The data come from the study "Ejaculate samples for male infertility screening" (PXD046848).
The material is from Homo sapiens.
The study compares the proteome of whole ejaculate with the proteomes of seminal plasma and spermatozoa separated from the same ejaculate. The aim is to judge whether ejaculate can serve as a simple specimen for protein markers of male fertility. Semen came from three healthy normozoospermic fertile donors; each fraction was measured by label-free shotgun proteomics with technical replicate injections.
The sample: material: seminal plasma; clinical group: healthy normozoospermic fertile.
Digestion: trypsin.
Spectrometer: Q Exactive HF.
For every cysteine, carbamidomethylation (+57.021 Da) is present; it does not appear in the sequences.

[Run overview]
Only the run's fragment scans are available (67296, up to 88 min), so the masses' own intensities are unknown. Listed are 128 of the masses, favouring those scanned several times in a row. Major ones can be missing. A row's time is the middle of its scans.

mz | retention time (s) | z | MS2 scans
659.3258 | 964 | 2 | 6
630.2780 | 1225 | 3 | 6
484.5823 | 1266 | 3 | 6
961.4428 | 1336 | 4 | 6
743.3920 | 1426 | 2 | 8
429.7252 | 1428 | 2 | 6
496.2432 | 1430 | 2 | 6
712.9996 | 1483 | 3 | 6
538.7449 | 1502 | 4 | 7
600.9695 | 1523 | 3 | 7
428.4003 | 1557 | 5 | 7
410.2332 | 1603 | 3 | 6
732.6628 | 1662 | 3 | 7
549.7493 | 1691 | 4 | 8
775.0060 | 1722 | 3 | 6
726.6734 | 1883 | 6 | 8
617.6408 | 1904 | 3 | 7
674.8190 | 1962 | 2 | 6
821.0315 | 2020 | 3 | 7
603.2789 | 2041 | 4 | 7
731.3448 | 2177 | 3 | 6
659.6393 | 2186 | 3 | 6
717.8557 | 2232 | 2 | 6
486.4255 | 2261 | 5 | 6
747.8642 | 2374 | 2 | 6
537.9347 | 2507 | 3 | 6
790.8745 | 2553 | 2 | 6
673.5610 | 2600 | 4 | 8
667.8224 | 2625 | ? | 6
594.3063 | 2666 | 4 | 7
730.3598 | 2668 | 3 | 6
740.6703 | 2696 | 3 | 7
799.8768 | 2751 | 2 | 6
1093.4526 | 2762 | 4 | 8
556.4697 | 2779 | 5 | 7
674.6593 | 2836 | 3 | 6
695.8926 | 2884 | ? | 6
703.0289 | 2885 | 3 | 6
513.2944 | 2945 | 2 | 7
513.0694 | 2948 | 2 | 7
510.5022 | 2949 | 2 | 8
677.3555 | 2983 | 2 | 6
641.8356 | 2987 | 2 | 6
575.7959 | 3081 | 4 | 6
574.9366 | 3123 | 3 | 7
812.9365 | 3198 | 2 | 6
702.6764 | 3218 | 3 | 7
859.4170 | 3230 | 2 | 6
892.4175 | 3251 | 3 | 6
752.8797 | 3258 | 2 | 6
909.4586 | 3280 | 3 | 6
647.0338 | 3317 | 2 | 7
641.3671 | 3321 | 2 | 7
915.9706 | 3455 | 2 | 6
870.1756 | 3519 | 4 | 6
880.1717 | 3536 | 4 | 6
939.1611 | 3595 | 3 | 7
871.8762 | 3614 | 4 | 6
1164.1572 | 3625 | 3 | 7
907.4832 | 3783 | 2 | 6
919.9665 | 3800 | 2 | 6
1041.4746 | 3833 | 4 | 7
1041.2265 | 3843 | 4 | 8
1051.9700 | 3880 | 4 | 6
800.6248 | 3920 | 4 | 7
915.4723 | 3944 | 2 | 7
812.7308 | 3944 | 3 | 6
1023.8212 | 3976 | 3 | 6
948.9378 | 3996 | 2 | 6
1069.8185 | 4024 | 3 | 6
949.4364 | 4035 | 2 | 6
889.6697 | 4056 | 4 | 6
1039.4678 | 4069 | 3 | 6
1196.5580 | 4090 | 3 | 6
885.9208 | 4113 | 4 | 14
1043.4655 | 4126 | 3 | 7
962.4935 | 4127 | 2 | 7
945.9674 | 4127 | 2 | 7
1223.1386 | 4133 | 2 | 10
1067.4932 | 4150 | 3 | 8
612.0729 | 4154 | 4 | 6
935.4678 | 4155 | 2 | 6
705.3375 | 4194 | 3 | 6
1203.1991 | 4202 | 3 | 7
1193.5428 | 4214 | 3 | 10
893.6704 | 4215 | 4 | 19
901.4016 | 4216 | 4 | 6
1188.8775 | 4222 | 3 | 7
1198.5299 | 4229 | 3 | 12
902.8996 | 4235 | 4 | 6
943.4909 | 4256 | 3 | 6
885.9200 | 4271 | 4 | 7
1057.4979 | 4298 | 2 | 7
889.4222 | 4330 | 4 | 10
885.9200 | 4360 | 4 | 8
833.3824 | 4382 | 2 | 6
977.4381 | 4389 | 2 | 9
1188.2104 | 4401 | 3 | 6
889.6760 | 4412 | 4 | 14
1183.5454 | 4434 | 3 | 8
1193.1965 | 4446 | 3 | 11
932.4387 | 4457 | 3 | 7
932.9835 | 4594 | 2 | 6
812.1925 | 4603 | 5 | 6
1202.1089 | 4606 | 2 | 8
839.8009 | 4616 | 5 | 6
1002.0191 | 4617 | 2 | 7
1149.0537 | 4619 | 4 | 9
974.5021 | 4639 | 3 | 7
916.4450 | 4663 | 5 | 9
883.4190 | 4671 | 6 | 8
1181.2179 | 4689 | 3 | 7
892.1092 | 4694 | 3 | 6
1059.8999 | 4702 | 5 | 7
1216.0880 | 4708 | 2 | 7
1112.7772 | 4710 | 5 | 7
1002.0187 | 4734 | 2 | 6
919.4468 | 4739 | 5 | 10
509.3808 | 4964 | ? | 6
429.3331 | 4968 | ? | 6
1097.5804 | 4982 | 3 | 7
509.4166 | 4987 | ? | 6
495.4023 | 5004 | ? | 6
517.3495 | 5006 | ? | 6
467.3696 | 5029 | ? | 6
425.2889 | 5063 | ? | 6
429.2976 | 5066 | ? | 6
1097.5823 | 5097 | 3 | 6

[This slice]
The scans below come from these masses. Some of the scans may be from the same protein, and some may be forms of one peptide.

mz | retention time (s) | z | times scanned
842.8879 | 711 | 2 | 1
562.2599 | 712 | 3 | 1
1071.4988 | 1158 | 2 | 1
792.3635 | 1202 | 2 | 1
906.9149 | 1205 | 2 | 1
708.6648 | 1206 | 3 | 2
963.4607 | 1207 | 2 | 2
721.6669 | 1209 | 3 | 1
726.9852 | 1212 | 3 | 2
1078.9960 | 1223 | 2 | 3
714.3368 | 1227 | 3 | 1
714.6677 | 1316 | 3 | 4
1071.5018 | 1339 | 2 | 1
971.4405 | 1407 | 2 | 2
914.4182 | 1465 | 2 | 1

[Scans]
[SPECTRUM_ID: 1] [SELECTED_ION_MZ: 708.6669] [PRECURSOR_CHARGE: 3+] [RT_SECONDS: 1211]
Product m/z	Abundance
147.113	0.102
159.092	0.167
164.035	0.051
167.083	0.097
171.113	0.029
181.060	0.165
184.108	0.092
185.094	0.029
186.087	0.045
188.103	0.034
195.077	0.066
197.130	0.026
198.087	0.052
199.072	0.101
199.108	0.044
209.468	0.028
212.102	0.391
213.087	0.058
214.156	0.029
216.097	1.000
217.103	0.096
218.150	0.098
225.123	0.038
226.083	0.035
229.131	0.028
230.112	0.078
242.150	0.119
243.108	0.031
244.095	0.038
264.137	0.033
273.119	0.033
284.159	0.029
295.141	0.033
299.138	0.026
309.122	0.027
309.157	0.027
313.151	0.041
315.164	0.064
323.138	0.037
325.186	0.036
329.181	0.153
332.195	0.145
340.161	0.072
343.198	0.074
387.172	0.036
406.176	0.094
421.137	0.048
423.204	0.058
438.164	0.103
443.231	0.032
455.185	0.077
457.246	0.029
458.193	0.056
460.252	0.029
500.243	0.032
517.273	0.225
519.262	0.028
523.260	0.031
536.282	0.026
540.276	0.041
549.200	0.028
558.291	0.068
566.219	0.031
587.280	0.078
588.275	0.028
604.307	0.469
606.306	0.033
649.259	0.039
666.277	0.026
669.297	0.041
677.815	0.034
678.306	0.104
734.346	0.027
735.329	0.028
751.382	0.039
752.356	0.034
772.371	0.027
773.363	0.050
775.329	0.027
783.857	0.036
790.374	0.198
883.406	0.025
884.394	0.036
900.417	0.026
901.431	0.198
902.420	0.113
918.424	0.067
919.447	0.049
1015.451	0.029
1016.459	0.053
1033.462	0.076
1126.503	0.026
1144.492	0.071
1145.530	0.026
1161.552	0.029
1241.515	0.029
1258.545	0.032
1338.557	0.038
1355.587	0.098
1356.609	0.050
First choice: unknown

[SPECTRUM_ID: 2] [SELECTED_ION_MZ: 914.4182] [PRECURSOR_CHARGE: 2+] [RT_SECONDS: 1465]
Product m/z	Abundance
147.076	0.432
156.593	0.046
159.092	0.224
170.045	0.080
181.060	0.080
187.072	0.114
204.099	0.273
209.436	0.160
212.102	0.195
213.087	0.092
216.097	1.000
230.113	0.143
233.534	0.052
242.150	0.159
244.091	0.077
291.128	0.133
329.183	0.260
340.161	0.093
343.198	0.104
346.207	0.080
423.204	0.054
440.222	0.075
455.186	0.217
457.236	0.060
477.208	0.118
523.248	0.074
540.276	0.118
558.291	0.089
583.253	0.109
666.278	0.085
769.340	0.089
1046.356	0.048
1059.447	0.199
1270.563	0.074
First choice: SQIQTPNPNQDQWSGQ 99%
Protein: Semenogelin-2 (SEMG2, Q02383)
Fragment assignments: y1 = 147.076 | imm. W = 159.092 | y2-NH3 = 187.072 | y2 = 204.099 | PN internal = 212.102 | b2 = 216.097 | QT internal = 230.113 | QI internal = 242.150 | QD internal = 244.091 | y3 = 291.128 | b3 = 329.183 | PNQ internal = 340.161 | IQT internal = 343.198 | b4-NH3 = 440.222 | PNQD internal = 455.186 | b4 = 457.236 | y4 = 477.208 | b5-H2O = 540.276 | b5 = 558.291 | y9 = 1059.447 | y11 = 1270.563

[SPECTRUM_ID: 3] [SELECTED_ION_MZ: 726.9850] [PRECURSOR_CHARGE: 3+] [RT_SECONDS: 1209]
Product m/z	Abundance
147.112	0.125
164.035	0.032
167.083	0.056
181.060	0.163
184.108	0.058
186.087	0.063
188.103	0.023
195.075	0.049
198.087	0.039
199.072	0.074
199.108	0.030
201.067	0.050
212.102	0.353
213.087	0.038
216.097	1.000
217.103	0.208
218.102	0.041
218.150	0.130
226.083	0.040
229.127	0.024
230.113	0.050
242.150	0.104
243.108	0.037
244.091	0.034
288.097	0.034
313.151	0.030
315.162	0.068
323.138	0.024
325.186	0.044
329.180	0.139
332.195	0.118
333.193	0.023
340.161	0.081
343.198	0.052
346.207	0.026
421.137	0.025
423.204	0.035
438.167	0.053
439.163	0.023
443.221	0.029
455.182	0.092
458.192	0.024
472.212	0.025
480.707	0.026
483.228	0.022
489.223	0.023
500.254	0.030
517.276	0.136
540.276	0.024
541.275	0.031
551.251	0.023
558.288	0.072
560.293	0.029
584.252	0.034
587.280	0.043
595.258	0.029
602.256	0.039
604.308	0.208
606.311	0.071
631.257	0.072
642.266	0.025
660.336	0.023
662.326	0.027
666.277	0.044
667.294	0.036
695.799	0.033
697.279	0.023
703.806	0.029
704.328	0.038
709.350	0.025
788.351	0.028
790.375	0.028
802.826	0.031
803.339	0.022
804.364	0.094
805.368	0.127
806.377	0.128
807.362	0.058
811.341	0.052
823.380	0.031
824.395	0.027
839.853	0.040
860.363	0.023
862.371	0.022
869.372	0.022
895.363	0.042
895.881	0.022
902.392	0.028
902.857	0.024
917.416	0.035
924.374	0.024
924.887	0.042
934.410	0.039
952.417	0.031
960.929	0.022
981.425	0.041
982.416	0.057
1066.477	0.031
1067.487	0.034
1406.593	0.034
Compared with scan 2, this peptide measures about 351.11 Da heavier. Shared peaks include scan 2's b2, b3 and b5.
First choice: SQIQTPNPNQDQWSGQNAK plus a calcium ion in place of two protons (+37.947 Da), site not determined 90%
Protein: Semenogelin-2 (SEMG2, Q02383)
Fragment assignments: y1 = 147.112 | a2 = 188.103 | b2-H2O = 198.087 | b2-NH3 = 199.072 | b2 = 216.097 | y2 = 218.150 | TPN internal = 313.151 | y3-NH3 = 315.162 | IQT-H2O internal = 325.186 | b3 = 329.180 | y3 = 332.195 | PNQ internal = 340.161 | IQT internal = 343.198 | y4-NH3 = 443.221 | y5-NH3 = 500.254 | y5 = 517.276 | b5-H2O = 540.276 | b5 = 558.288 | y6-NH3 = 587.280 | y6 = 604.308 | y12-NH3^2 = 697.279 | y7 = 790.375 | y14-NH3^2 = 802.826 | y14^2 = 811.341 | y17^2 = 982.416

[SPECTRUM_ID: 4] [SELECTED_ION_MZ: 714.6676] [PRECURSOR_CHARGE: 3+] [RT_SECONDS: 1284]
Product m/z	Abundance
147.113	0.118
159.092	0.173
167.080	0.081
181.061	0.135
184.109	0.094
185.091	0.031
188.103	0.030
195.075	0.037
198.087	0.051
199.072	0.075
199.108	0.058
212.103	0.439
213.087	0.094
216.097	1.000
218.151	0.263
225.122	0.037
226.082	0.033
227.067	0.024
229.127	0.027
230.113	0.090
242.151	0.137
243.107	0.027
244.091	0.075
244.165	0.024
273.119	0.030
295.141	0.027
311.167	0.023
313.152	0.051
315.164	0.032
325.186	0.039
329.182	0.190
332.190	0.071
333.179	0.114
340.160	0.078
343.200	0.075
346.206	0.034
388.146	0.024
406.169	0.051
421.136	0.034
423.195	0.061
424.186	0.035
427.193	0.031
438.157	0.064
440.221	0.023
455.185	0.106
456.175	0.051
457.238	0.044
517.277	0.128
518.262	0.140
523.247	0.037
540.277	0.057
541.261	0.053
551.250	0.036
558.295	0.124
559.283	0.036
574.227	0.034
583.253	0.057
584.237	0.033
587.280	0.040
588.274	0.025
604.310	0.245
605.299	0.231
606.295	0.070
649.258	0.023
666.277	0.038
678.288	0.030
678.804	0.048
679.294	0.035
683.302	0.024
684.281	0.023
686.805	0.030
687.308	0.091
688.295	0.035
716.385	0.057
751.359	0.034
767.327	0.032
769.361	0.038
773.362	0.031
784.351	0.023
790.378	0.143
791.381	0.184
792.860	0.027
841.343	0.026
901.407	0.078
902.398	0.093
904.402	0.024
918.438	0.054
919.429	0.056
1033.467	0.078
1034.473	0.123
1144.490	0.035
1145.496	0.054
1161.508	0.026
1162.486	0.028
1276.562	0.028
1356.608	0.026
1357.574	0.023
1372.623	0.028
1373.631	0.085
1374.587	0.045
First choice: SQIQTPNPNQDQWSGQN(deam)AK 40%; or SQIQTPNPN(deam)QDQWSGQNAK 35%; or SQIQTPNPNQ(deam)DQWSGQNAK 10%; or SQIQTPNPNQDQWSGQ(deam)NAK 5%
Protein: Semenogelin-2 (SEMG2, Q02383)
Fragment assignments, taking the likeliest candidate: y1 = 147.113 | imm. W = 159.092 | PN-CO internal = 184.109 | a2 = 188.103 | b2-H2O = 198.087 | b2-NH3 = 199.072 | TP internal = 199.108 | PN internal = 212.103 | b2 = 216.097 | y2 = 218.151 | QT internal = 230.113 | QI internal = 242.151 | SGQ internal = 273.119 | TPN-H2O internal = 295.141 | b3-H2O = 311.167 | TPN internal = 313.152 | IQT-H2O internal = 325.186 | b3 = 329.182 | y3 = 333.179 | PNQ internal = 340.160 | IQT internal = 343.200 | SGQN(deam) internal = 388.146 | b4-NH3 = 440.221 | b4 = 457.238 | y5 = 518.262 | b5-H2O = 540.277 | b5-NH3 = 541.261 | b5 = 558.295 | PNQDQ internal = 583.253 | y6-H2O = 587.280 | y6-NH3 = 588.274 | y6 = 605.299 | y12-NH3^2 = 678.804 | y12^2 = 687.308 | b7-H2O = 751.359 | y7-H2O = 773.362 | y14-NH3^2 = 784.351 | y7 = 791.381 | y14^2 = 792.860 | y8-H2O = 901.407 | y8-NH3 = 902.398 | y8 = 919.429 | y9 = 1034.473 | y10-H2O = 1144.490 | y10-NH3 = 1145.496 | y11 = 1276.562 | y12-NH3 = 1356.608 | y12 = 1373.631

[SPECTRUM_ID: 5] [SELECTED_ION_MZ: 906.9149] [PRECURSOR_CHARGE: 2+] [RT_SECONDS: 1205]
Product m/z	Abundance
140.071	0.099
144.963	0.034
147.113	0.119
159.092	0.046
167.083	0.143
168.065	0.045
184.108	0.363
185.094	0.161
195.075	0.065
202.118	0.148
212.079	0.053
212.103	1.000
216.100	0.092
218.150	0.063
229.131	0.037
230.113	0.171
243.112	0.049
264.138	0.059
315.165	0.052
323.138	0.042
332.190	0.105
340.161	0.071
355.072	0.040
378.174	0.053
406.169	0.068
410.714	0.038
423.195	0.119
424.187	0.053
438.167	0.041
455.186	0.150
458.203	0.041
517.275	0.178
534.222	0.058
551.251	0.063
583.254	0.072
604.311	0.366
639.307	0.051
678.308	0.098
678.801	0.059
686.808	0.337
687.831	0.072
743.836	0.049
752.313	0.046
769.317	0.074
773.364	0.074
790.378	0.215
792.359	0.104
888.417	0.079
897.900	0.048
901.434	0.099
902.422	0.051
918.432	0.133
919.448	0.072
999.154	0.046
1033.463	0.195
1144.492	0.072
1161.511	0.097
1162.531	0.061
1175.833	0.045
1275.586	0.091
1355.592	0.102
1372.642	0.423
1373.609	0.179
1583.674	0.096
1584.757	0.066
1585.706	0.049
Against scan 3, this peptide measures about 366.12 Da lighter. The peaks in common include scan 3's y1, y2, y3, y5, y6 and y7.
First choice: QTPNPNQDQWSGQNAK 99%
Protein: Semenogelin-2 (SEMG2, Q02383)
Fragment assignments: y1 = 147.113 | imm. W = 159.092 | a2 = 202.118 | b2-H2O = 212.103 | y2 = 218.150 | b2 = 230.113 | y3-NH3 = 315.165 | y3 = 332.190 | PNQ internal = 340.161 | b4-H2O = 423.195 | b4-NH3 = 424.187 | PNQD internal = 455.186 | y5 = 517.275 | y6 = 604.311 | y12-NH3^2 = 678.308 | y12^2 = 686.808 | y13^2 = 743.836 | y7-NH3 = 773.364 | y7 = 790.378 | y14^2 = 792.359 | precursor-H2O^2 = 897.900 | y8-NH3 = 901.434 | y8 = 918.432 | y9 = 1033.463 | y10-NH3 = 1144.492 | y10 = 1161.511 | y11 = 1275.586 | y12-NH3 = 1355.592 | y12 = 1372.642

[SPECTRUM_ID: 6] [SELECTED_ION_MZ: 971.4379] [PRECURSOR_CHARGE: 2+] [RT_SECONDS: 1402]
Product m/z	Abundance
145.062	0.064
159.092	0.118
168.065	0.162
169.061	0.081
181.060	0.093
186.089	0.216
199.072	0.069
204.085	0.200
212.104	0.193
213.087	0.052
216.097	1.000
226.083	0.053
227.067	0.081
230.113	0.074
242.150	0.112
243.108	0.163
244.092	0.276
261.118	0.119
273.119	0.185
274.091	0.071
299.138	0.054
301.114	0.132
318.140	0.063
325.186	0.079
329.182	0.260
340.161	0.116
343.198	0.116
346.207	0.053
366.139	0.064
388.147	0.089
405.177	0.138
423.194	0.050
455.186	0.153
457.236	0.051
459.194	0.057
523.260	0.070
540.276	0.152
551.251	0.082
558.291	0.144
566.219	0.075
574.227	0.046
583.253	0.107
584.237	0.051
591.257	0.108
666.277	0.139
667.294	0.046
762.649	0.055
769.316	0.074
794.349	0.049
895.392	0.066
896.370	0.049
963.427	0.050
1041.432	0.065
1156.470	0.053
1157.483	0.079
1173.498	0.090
Compared with scan 2, the neutral mass is about 114.04 Da heavier. Shared peaks include that scan's b2, b3, b4 and b5. Moved by the same mass: that scan's y1 to 261.118 (y2 here), y2 to 318.140 (y3 here), y3 to 405.177 (y4 here), y4 to 591.257 (y5 here), y9 to 1173.498 (y10 here).
First choice: SQIQTPNPNQDQWSGQN 99%
Protein: Semenogelin-2 (SEMG2, Q02383)
Fragment assignments: SG internal = 145.062 | imm. W = 159.092 | GQ internal = 186.089 | b2-NH3 = 199.072 | PN internal = 212.104 | b2 = 216.097 | QT internal = 230.113 | QI internal = 242.150 | y2-H2O = 243.108 | y2-NH3 = 244.092 | y2 = 261.118 | SGQ internal = 273.119 | y3-NH3 = 301.114 | y3 = 318.140 | IQT-H2O internal = 325.186 | b3 = 329.182 | PNQ internal = 340.161 | IQT internal = 343.198 | y4-NH3 = 388.147 | y4 = 405.177 | PNQD internal = 455.186 | b4 = 457.236 | b5-H2O = 540.276 | b5 = 558.291 | y5-NH3 = 574.227 | y5 = 591.257 | y10-NH3 = 1156.470 | y10 = 1173.498

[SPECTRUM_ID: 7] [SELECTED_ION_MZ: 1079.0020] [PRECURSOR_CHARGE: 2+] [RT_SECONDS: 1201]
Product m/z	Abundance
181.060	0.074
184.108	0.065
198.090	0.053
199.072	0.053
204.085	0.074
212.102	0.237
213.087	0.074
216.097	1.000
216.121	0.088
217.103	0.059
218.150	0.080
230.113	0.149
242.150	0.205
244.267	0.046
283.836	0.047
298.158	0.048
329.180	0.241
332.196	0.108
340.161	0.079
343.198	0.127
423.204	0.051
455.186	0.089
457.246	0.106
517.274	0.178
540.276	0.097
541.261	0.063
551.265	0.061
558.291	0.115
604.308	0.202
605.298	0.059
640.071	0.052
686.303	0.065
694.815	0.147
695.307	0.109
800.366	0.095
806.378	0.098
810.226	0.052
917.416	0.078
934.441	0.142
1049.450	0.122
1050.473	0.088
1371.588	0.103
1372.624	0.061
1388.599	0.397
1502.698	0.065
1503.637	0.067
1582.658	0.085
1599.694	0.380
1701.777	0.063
Compared with scan 3, the neutral mass is about 21.94 Da lighter. Shared peaks include scan 3's b2, b3, b5, y2, y3, y5 and y6. Shifted by that mass, divided by the ion's charge: scan 3's y14^2 to 800.366.
First choice: SQIQTPNPNQDQW(ox)SGQNAK 90%
Protein: Semenogelin-2 (SEMG2, Q02383)
Fragment assignments: PN-CO internal = 184.108 | b2-H2O = 198.090 | b2-NH3 = 199.072 | PN internal = 212.102 | b2 = 216.097 | b2+i = 217.103 | y2 = 218.150 | QT internal = 230.113 | QI internal = 242.150 | b3 = 329.180 | y3 = 332.196 | PNQ internal = 340.161 | IQT internal = 343.198 | PNQD internal = 455.186 | b4 = 457.246 | y5 = 517.274 | b5-H2O = 540.276 | b5-NH3 = 541.261 | b5 = 558.291 | y6 = 604.308 | y12-NH3^2 = 686.303 | y12^2 = 694.815 | y14^2 = 800.366 | y7 = 806.378 | y8-NH3 = 917.416 | y8 = 934.441 | y9 = 1049.450 | y12-NH3 = 1371.588 | y12 = 1388.599 | y14-NH3 = 1582.658 | y14 = 1599.694

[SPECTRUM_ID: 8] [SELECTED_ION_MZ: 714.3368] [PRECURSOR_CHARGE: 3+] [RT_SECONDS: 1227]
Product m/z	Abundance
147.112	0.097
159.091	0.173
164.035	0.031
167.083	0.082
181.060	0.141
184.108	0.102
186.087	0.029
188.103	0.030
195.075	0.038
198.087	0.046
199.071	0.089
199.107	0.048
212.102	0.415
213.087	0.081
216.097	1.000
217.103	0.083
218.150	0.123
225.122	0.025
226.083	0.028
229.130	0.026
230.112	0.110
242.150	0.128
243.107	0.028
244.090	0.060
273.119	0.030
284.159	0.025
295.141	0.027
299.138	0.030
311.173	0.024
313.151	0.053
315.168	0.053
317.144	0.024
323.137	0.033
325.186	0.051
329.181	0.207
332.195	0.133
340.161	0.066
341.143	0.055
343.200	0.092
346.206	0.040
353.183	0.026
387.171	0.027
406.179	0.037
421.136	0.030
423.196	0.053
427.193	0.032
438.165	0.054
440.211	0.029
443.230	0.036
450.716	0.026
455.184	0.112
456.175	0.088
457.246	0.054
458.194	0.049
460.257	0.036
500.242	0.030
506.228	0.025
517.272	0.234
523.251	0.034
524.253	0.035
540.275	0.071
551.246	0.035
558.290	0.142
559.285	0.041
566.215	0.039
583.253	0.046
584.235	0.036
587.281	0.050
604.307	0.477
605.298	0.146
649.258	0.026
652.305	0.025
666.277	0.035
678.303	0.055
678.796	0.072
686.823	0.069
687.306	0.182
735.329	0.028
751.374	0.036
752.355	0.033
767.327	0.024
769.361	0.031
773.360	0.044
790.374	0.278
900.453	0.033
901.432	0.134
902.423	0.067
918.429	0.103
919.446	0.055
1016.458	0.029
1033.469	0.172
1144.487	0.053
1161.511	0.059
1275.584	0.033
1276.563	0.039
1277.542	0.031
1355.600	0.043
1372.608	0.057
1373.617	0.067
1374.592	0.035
Relative to scan 7, this peptide measures about 16.00 Da lighter. Recurring here: that scan's b2, b3, b4, b5, y2, y3, y5 and y6. Shifted by that mass, divided by the ion's charge: that scan's y7 to 790.374, y8 to 918.429, y9 to 1033.469, y12 to 1372.608, y12^2 to 686.823.
First choice: SQIQTPNPNQDQWSGQNAK 99%
Protein: Semenogelin-2 (SEMG2, Q02383)
Fragment assignments: y1 = 147.112 | imm. W = 159.091 | PN-CO internal = 184.108 | GQ internal = 186.087 | a2 = 188.103 | b2-H2O = 198.087 | b2-NH3 = 199.071 | TP internal = 199.107 | PN internal = 212.102 | b2 = 216.097 | y2 = 218.150 | QT internal = 230.112 | QI internal = 242.150 | NQ internal = 243.107 | QD internal = 244.090 | SGQ internal = 273.119 | TPN-H2O internal = 295.141 | b3-H2O = 311.173 | TPN internal = 313.151 | y3-NH3 = 315.168 | IQT-H2O internal = 325.186 | b3 = 329.181 | y3 = 332.195 | PNQ internal = 340.161 | IQT internal = 343.200 | PNPN internal = 423.196 | b4-NH3 = 440.211 | y4-NH3 = 443.230 | y8-H2O^2 = 450.716 | b4 = 457.246 | y4 = 460.257 | y5-NH3 = 500.242 | y5 = 517.272 | b5-H2O = 540.275 | b5 = 558.290 | y6-NH3 = 587.281 | y6 = 604.307 | y12-NH3^2 = 678.303 | y12^2 = 686.823 | y13-NH3^2 = 735.329 | b7-H2O = 751.374 | b7-NH3 = 752.355 | y7-NH3 = 773.360 | y7 = 790.374 | y8-NH3 = 901.432 | y8 = 918.429 | y9-NH3 = 1016.458 | y9 = 1033.469 | y10-NH3 = 1144.487 | y10 = 1161.511 | y11 = 1275.584 | y12-NH3 = 1355.600 | y12 = 1372.608 | y12+i = 1373.617

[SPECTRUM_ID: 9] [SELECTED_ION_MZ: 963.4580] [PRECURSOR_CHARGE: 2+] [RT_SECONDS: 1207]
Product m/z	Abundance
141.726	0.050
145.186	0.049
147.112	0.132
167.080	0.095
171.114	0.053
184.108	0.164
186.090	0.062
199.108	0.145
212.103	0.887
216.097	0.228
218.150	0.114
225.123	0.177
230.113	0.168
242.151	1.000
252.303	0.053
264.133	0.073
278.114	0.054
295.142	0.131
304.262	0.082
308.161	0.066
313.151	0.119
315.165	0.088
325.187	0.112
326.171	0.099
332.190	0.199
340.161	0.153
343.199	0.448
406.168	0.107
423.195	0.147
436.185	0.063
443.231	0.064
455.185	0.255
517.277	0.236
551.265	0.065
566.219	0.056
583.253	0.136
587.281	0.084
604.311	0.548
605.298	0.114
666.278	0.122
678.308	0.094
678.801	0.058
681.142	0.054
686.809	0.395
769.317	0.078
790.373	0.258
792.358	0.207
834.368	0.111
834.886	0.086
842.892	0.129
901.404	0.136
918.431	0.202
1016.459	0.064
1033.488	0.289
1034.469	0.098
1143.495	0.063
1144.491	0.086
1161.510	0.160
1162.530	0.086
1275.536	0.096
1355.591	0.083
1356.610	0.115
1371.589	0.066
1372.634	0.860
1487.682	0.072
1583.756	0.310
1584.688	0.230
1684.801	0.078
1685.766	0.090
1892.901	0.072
Compared with scan 5, the neutral mass is about 113.09 Da heavier. Recurring here: scan 5's y5, y6, y7, y8, y10, y12, y12^2 and y14^2. Shifted by that mass: scan 5's b2 to 343.199 (b3 here).
First choice: IQTPNPNQDQWSGQNAK 99%
Protein: Semenogelin-2 (SEMG2, Q02383)
Fragment assignments: y1 = 147.112 | TP-CO internal = 171.114 | PN-CO internal = 184.108 | GQ internal = 186.090 | TP internal = 199.108 | PN internal = 212.103 | y2 = 218.150 | b2-NH3 = 225.123 | QT internal = 230.113 | b2 = 242.151 | TPN-H2O internal = 295.142 | TPN internal = 313.151 | y3-NH3 = 315.165 | b3-H2O = 325.187 | b3-NH3 = 326.171 | y3 = 332.190 | PNQ internal = 340.161 | b3 = 343.199 | y4-NH3 = 443.231 | y5 = 517.277 | y6-NH3 = 587.281 | y6 = 604.311 | y12-NH3^2 = 678.308 | y12^2 = 686.809 | y7 = 790.373 | y14^2 = 792.358 | y15-NH3^2 = 834.368 | y15^2 = 842.892 | y8-NH3 = 901.404 | y8 = 918.431 | y9-NH3 = 1016.459 | y9 = 1033.488 | y10-NH3 = 1144.491 | y10 = 1161.510 | y12-NH3 = 1355.591 | y12 = 1372.634

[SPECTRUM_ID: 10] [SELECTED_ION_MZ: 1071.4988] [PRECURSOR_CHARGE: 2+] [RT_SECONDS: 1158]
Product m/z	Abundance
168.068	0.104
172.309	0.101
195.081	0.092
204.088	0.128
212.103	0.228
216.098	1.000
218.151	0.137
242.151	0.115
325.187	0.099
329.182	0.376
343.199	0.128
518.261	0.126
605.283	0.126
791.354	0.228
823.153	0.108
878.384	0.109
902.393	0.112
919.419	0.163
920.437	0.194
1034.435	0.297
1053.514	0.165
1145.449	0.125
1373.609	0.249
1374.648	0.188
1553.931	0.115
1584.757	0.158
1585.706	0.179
Against scan 8, this peptide measures about 0.99 Da heavier. Shared peaks include scan 8's b2, b3 and y2. Moved by the same mass: scan 8's y5 to 518.261, y7 to 791.354, y8 to 919.419, y12 to 1373.609.
First choice: SQIQTPNPNQDQWSGQN(deam)AK 90%; or SQIQTPNPNQDQWSGQ(deam)NAK 5%
Protein: Semenogelin-2 (SEMG2, Q02383)
Fragment assignments, taking the likeliest candidate: PN internal = 212.103 | b2 = 216.098 | y2 = 218.151 | QI internal = 242.151 | IQT-H2O internal = 325.187 | b3 = 329.182 | IQT internal = 343.199 | y5 = 518.261 | y6 = 605.283 | y7 = 791.354 | y8-NH3 = 902.393 | y8 = 919.419 | y9 = 1034.435 | y12 = 1373.609

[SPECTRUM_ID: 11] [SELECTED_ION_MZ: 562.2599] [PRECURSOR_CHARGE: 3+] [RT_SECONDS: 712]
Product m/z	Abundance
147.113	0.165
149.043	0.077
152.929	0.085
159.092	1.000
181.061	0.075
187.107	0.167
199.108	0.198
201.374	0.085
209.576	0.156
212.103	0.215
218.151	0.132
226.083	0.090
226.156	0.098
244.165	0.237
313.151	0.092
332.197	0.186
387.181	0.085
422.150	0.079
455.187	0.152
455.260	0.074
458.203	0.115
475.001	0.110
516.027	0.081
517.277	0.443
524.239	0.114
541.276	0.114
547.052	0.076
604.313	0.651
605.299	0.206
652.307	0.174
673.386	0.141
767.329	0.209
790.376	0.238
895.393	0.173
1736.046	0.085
Against scan 5, the neutral mass is about 128.06 Da lighter. The peaks in common include that scan's y1, y2, y3, y5, y6 and y7.
First choice: TPNPNQDQWSGQNAK 99%
Protein: Semenogelin-2 (SEMG2, Q02383)
Fragment assignments: y1 = 147.113 | imm. W = 159.092 | b2 = 199.108 | PN internal = 212.103 | y2 = 218.151 | b3 = 313.151 | y3 = 332.197 | y7-NH3^2 = 387.181 | PNQD internal = 455.187 | y5 = 517.277 | b5 = 524.239 | y6 = 604.313 | b6 = 652.307 | b7 = 767.329 | y7 = 790.376 | b8 = 895.393

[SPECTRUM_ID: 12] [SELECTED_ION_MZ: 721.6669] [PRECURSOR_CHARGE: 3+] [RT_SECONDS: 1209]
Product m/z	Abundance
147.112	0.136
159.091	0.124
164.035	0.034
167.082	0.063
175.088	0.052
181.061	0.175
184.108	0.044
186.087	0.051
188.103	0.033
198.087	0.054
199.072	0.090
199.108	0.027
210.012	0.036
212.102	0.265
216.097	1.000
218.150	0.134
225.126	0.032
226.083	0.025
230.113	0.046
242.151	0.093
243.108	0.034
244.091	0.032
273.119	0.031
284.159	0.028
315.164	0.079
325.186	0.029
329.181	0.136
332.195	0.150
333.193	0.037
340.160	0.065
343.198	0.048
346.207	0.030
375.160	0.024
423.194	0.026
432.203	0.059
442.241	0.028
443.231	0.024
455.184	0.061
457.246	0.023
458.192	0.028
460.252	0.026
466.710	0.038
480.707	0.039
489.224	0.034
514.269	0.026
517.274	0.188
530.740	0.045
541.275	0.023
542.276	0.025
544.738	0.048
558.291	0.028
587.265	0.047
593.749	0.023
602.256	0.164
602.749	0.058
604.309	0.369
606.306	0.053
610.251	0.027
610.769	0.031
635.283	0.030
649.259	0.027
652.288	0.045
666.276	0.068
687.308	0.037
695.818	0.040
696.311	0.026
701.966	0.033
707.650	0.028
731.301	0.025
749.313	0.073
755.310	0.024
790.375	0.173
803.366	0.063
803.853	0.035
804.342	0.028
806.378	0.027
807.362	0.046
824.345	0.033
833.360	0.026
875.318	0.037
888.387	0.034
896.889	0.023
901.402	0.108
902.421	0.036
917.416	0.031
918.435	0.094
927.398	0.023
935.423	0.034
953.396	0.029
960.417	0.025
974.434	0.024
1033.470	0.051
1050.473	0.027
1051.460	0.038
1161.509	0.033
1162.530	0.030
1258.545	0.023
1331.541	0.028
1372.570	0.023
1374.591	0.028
First choice: unidentified

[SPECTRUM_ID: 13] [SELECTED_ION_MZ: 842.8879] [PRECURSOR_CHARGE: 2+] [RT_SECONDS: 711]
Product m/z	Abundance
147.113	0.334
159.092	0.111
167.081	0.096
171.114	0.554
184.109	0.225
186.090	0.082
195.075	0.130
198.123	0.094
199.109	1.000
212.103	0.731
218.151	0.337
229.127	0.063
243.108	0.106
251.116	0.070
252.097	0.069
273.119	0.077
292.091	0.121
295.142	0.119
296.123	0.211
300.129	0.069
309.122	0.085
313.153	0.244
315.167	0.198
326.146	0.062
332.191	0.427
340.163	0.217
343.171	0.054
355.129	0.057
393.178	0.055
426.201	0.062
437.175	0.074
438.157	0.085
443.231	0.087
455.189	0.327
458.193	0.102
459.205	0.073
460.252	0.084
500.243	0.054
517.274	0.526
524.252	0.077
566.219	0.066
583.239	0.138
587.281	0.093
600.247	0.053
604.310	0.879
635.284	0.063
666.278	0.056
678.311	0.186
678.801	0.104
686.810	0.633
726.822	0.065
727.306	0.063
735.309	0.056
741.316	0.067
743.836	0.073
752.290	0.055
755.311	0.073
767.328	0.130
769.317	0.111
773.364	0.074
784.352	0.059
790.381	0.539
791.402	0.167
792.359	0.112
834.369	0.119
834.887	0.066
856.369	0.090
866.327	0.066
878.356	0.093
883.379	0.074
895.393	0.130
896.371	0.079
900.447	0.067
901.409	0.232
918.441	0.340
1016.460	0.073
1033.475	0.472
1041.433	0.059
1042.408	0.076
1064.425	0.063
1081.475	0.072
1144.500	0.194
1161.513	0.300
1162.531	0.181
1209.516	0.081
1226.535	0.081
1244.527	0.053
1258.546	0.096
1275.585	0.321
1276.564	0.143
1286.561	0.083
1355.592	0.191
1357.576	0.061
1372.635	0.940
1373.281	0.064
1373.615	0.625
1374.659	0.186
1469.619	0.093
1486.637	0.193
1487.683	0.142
Same neutral mass as scan 11, in a different charge state and at about the same time. The peaks in common include that scan's b7, b8, y1, y2, y3, y5, y6 and y7.
First choice: TPNPNQDQWSGQNAK 99%
Protein: Semenogelin-2 (SEMG2, Q02383)
Fragment assignments: y1 = 147.113 | imm. W = 159.092 | a2 = 171.114 | PN-CO internal = 184.109 | GQ internal = 186.090 | b2 = 199.109 | PN internal = 212.103 | y2 = 218.151 | NQ internal = 243.108 | SGQ internal = 273.119 | b3-H2O = 295.142 | b3-NH3 = 296.123 | GQN internal = 300.129 | b3 = 313.153 | y3-NH3 = 315.167 | NPN internal = 326.146 | y3 = 332.191 | PNQ internal = 340.163 | b4-NH3 = 393.178 | y4-NH3 = 443.231 | PNQD internal = 455.189 | y4 = 460.252 | y5-NH3 = 500.243 | y5 = 517.274 | b5 = 524.252 | y6-NH3 = 587.281 | y6 = 604.310 | b6-NH3 = 635.284 | y12-NH3^2 = 678.311 | y12^2 = 686.810 | y13^2 = 743.836 | b7 = 767.328 | y7-NH3 = 773.364 | y7 = 790.381 | y14^2 = 792.359 | precursor-NH3^2 = 834.369 | b8-NH3 = 878.356 | b8 = 895.393 | y8-H2O = 900.447 | y8-NH3 = 901.409 | y8 = 918.441 | y9-NH3 = 1016.460 | y9 = 1033.475 | b9-NH3 = 1064.425 | b9 = 1081.475 | y10-NH3 = 1144.500 | y10 = 1161.513 | y11-NH3 = 1258.546 | y11 = 1275.585 | y12-NH3 = 1355.592 | y12 = 1372.635 | y13-NH3 = 1469.619 | y13 = 1486.637

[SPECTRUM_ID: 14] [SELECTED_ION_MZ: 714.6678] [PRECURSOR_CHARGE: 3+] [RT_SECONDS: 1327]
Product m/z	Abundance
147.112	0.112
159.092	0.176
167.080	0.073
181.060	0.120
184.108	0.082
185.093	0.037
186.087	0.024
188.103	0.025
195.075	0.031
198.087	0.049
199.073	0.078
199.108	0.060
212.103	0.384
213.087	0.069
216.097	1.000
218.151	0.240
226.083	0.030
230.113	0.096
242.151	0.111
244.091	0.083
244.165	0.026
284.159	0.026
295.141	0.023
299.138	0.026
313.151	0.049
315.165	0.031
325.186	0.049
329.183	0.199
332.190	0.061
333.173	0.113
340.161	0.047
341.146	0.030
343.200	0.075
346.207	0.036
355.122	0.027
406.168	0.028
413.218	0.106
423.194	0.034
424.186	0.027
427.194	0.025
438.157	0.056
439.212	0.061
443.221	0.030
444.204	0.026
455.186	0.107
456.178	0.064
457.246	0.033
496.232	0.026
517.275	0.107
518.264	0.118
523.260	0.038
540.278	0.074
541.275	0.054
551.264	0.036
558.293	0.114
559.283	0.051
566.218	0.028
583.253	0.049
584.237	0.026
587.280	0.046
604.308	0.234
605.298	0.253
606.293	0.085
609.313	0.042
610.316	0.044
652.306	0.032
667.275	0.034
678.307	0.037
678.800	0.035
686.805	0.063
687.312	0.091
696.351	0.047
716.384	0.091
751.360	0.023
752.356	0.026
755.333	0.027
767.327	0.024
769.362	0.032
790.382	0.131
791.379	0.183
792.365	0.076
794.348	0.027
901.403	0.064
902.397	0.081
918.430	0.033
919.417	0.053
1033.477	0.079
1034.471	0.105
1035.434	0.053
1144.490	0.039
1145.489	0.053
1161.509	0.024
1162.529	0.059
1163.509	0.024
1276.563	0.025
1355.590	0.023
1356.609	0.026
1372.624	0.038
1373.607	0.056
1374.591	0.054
The same neutral mass as scan 10, in a different charge state, but 3 min later. Recurring here: scan 10's b2, b3, y2, y5, y6, y8 and y12.
First choice: SQIQTPNPNQDQWSGQN(deam)AK 65%; or SQIQTPNPNQDQWSGQ(deam)NAK 15%; or SQIQTPNPNQDQ(deam)WSGQNAK 10%
Protein: Semenogelin-2 (SEMG2, Q02383)
Fragment assignments, taking the likeliest candidate: y1 = 147.112 | imm. W = 159.092 | PN-CO internal = 184.108 | GQ internal = 186.087 | a2 = 188.103 | b2-H2O = 198.087 | b2-NH3 = 199.073 | TP internal = 199.108 | PN internal = 212.103 | b2 = 216.097 | y2 = 218.151 | QT internal = 230.113 | QI internal = 242.151 | TPN-H2O internal = 295.141 | TPN internal = 313.151 | IQT-H2O internal = 325.186 | b3 = 329.183 | y3 = 333.173 | PNQ internal = 340.161 | IQT internal = 343.200 | y4-NH3 = 444.204 | b4 = 457.246 | y5 = 518.264 | b5-H2O = 540.278 | b5-NH3 = 541.275 | PNPNQ internal = 551.264 | b5 = 558.293 | PNQDQ internal = 583.253 | y6-H2O = 587.280 | y6 = 605.298 | y12-H2O^2 = 678.307 | y12-NH3^2 = 678.800 | y12^2 = 687.312 | b7-H2O = 751.360 | b7-NH3 = 752.356 | y7 = 791.379 | y8-H2O = 901.403 | y8-NH3 = 902.397 | y8 = 919.417 | y9 = 1034.471 | y10-H2O = 1144.490 | y10-NH3 = 1145.489 | y10 = 1162.529 | y11 = 1276.563 | y12-H2O = 1355.590 | y12-NH3 = 1356.609 | y12 = 1373.607

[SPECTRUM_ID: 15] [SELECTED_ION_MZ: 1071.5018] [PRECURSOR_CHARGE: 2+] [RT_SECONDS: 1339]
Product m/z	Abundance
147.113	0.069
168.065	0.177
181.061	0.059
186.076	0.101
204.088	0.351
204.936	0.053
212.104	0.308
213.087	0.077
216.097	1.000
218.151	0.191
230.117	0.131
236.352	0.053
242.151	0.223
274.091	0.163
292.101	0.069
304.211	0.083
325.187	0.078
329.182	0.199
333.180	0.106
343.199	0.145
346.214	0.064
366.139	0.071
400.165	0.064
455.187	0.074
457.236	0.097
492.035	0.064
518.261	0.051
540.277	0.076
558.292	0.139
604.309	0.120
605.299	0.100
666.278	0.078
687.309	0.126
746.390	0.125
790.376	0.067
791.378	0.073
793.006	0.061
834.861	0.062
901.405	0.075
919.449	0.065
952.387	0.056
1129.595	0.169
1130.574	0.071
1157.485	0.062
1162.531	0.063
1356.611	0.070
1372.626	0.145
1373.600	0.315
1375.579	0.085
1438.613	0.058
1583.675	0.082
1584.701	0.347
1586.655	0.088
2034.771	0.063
Same precursor as scan 10, but 3 min later. Recurring here: that scan's b2, b3, y2, y5 and y12.
First choice: SQIQTPNPNQDQWSGQN(deam)AK 95%
Protein: Semenogelin-2 (SEMG2, Q02383)
Fragment assignments: y1 = 147.113 | PN internal = 212.104 | b2 = 216.097 | y2 = 218.151 | QI internal = 242.151 | IQT-H2O internal = 325.187 | b3 = 329.182 | y3 = 333.180 | IQT internal = 343.199 | PNQD internal = 455.187 | b4 = 457.236 | y5 = 518.261 | b5-H2O = 540.277 | b5 = 558.292 | y6 = 605.299 | y12^2 = 687.309 | y7 = 791.378 | y15-NH3^2 = 834.861 | y8-H2O = 901.405 | y10 = 1162.531 | y12 = 1373.600 | y14 = 1584.701

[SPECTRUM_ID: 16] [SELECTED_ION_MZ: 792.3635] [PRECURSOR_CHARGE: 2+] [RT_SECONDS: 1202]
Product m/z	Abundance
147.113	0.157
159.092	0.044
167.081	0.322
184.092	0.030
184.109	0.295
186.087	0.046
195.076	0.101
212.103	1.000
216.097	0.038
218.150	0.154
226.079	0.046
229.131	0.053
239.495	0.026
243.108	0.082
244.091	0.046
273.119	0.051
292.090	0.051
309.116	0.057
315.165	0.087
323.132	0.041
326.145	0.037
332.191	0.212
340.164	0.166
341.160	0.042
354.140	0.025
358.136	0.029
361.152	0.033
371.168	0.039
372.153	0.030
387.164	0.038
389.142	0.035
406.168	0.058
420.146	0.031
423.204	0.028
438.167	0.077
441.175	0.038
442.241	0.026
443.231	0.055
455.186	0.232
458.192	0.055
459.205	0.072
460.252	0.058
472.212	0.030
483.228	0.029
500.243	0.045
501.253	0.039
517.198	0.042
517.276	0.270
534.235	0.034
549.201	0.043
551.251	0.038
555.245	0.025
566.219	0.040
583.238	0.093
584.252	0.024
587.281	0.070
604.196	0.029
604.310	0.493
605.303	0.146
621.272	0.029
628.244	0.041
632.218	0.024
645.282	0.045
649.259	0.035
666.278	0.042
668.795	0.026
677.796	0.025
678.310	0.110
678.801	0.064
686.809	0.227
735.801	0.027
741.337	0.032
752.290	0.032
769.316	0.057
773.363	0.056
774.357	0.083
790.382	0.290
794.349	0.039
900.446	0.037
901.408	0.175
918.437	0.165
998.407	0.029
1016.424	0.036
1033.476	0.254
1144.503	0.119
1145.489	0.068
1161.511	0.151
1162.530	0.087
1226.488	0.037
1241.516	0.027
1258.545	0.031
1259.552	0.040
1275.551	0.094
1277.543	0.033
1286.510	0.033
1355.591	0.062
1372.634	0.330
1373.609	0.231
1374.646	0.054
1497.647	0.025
Compared with scan 11, this peptide measures about 101.05 Da lighter. The peaks in common include that scan's y1, y2, y3, y5, y6 and y7. Moved by the same mass: that scan's b3 to 212.103 (b2 here), b5 to 423.204 (b4 here), b6 to 551.251 (b5 here), b7 to 666.278 (b6 here), b8 to 794.349 (b7 here).
First choice: PNPNQDQWSGQNAK 99%
Protein: Semenogelin-2 (SEMG2, Q02383)
Fragment assignments: y1 = 147.113 | imm. W = 159.092 | a2 = 184.109 | GQ internal = 186.087 | b2-NH3 = 195.076 | b2 = 212.103 | QD-CO internal = 216.097 | y2 = 218.150 | NQ internal = 243.108 | QD internal = 244.091 | SGQ internal = 273.119 | y3-NH3 = 315.165 | NPN internal = 326.145 | y3 = 332.191 | PNQ internal = 340.164 | NQD internal = 358.136 | GQNA internal = 371.168 | QDQ internal = 372.153 | SGQN internal = 387.164 | b4-NH3 = 406.168 | b4 = 423.204 | y4-H2O = 442.241 | y4-NH3 = 443.231 | PNQD internal = 455.186 | y4 = 460.252 | y5-NH3 = 500.243 | y5 = 517.276 | b5-NH3 = 534.235 | b5 = 551.251 | y6-NH3 = 587.281 | y6 = 604.310 | b6-NH3 = 649.259 | b6 = 666.278 | y12-NH3^2 = 678.310 | y12^2 = 686.809 | y7-NH3 = 773.363 | y7 = 790.382 | b7 = 794.349 | y8-H2O = 900.446 | y8-NH3 = 901.408 | y8 = 918.437 | y9-NH3 = 1016.424 | y9 = 1033.476 | y10-NH3 = 1144.503 | y10 = 1161.511 | y11-NH3 = 1258.545 | y11-NH3+i = 1259.552 | y11 = 1275.551 | y12-NH3 = 1355.591 | y12 = 1372.634

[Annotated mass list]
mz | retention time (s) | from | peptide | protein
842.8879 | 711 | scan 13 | TPNPNQDQWSGQNAK | SEMG2
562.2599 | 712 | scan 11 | TPNPNQDQWSGQNAK | SEMG2
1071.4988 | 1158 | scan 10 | SQIQTPNPNQDQWSGQN(deam)AK (site uncertain) | SEMG2
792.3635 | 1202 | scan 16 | PNPNQDQWSGQNAK | SEMG2
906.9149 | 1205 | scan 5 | QTPNPNQDQWSGQNAK | SEMG2
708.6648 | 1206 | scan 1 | unknown | -
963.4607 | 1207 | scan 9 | IQTPNPNQDQWSGQNAK | SEMG2
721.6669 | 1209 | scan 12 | unknown | -
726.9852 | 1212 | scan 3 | SQIQTPNPNQDQWSGQNAK and a calcium ion in place of two protons (+37.947 Da), position not fixed by the fragments | SEMG2
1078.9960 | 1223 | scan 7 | SQIQTPNPNQDQW(ox)SGQNAK | SEMG2
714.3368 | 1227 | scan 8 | SQIQTPNPNQDQWSGQNAK | SEMG2
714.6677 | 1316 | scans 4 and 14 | SQIQTPNPNQDQWSGQN(deam)AK (site uncertain) | SEMG2
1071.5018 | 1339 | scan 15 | SQIQTPNPNQDQWSGQN(deam)AK | SEMG2
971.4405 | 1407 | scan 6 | SQIQTPNPNQDQWSGQN | SEMG2
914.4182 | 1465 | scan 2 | SQIQTPNPNQDQWSGQ | SEMG2

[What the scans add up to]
- Scans 2, 3, 4, 5, 6, 7, 8, 9, 10, 11, 13, 14, 15 and 16: 7 peptides of Semenogelin-2 (SEMG2, Q02383). These scans cover residues 506-524 of its 582 residues.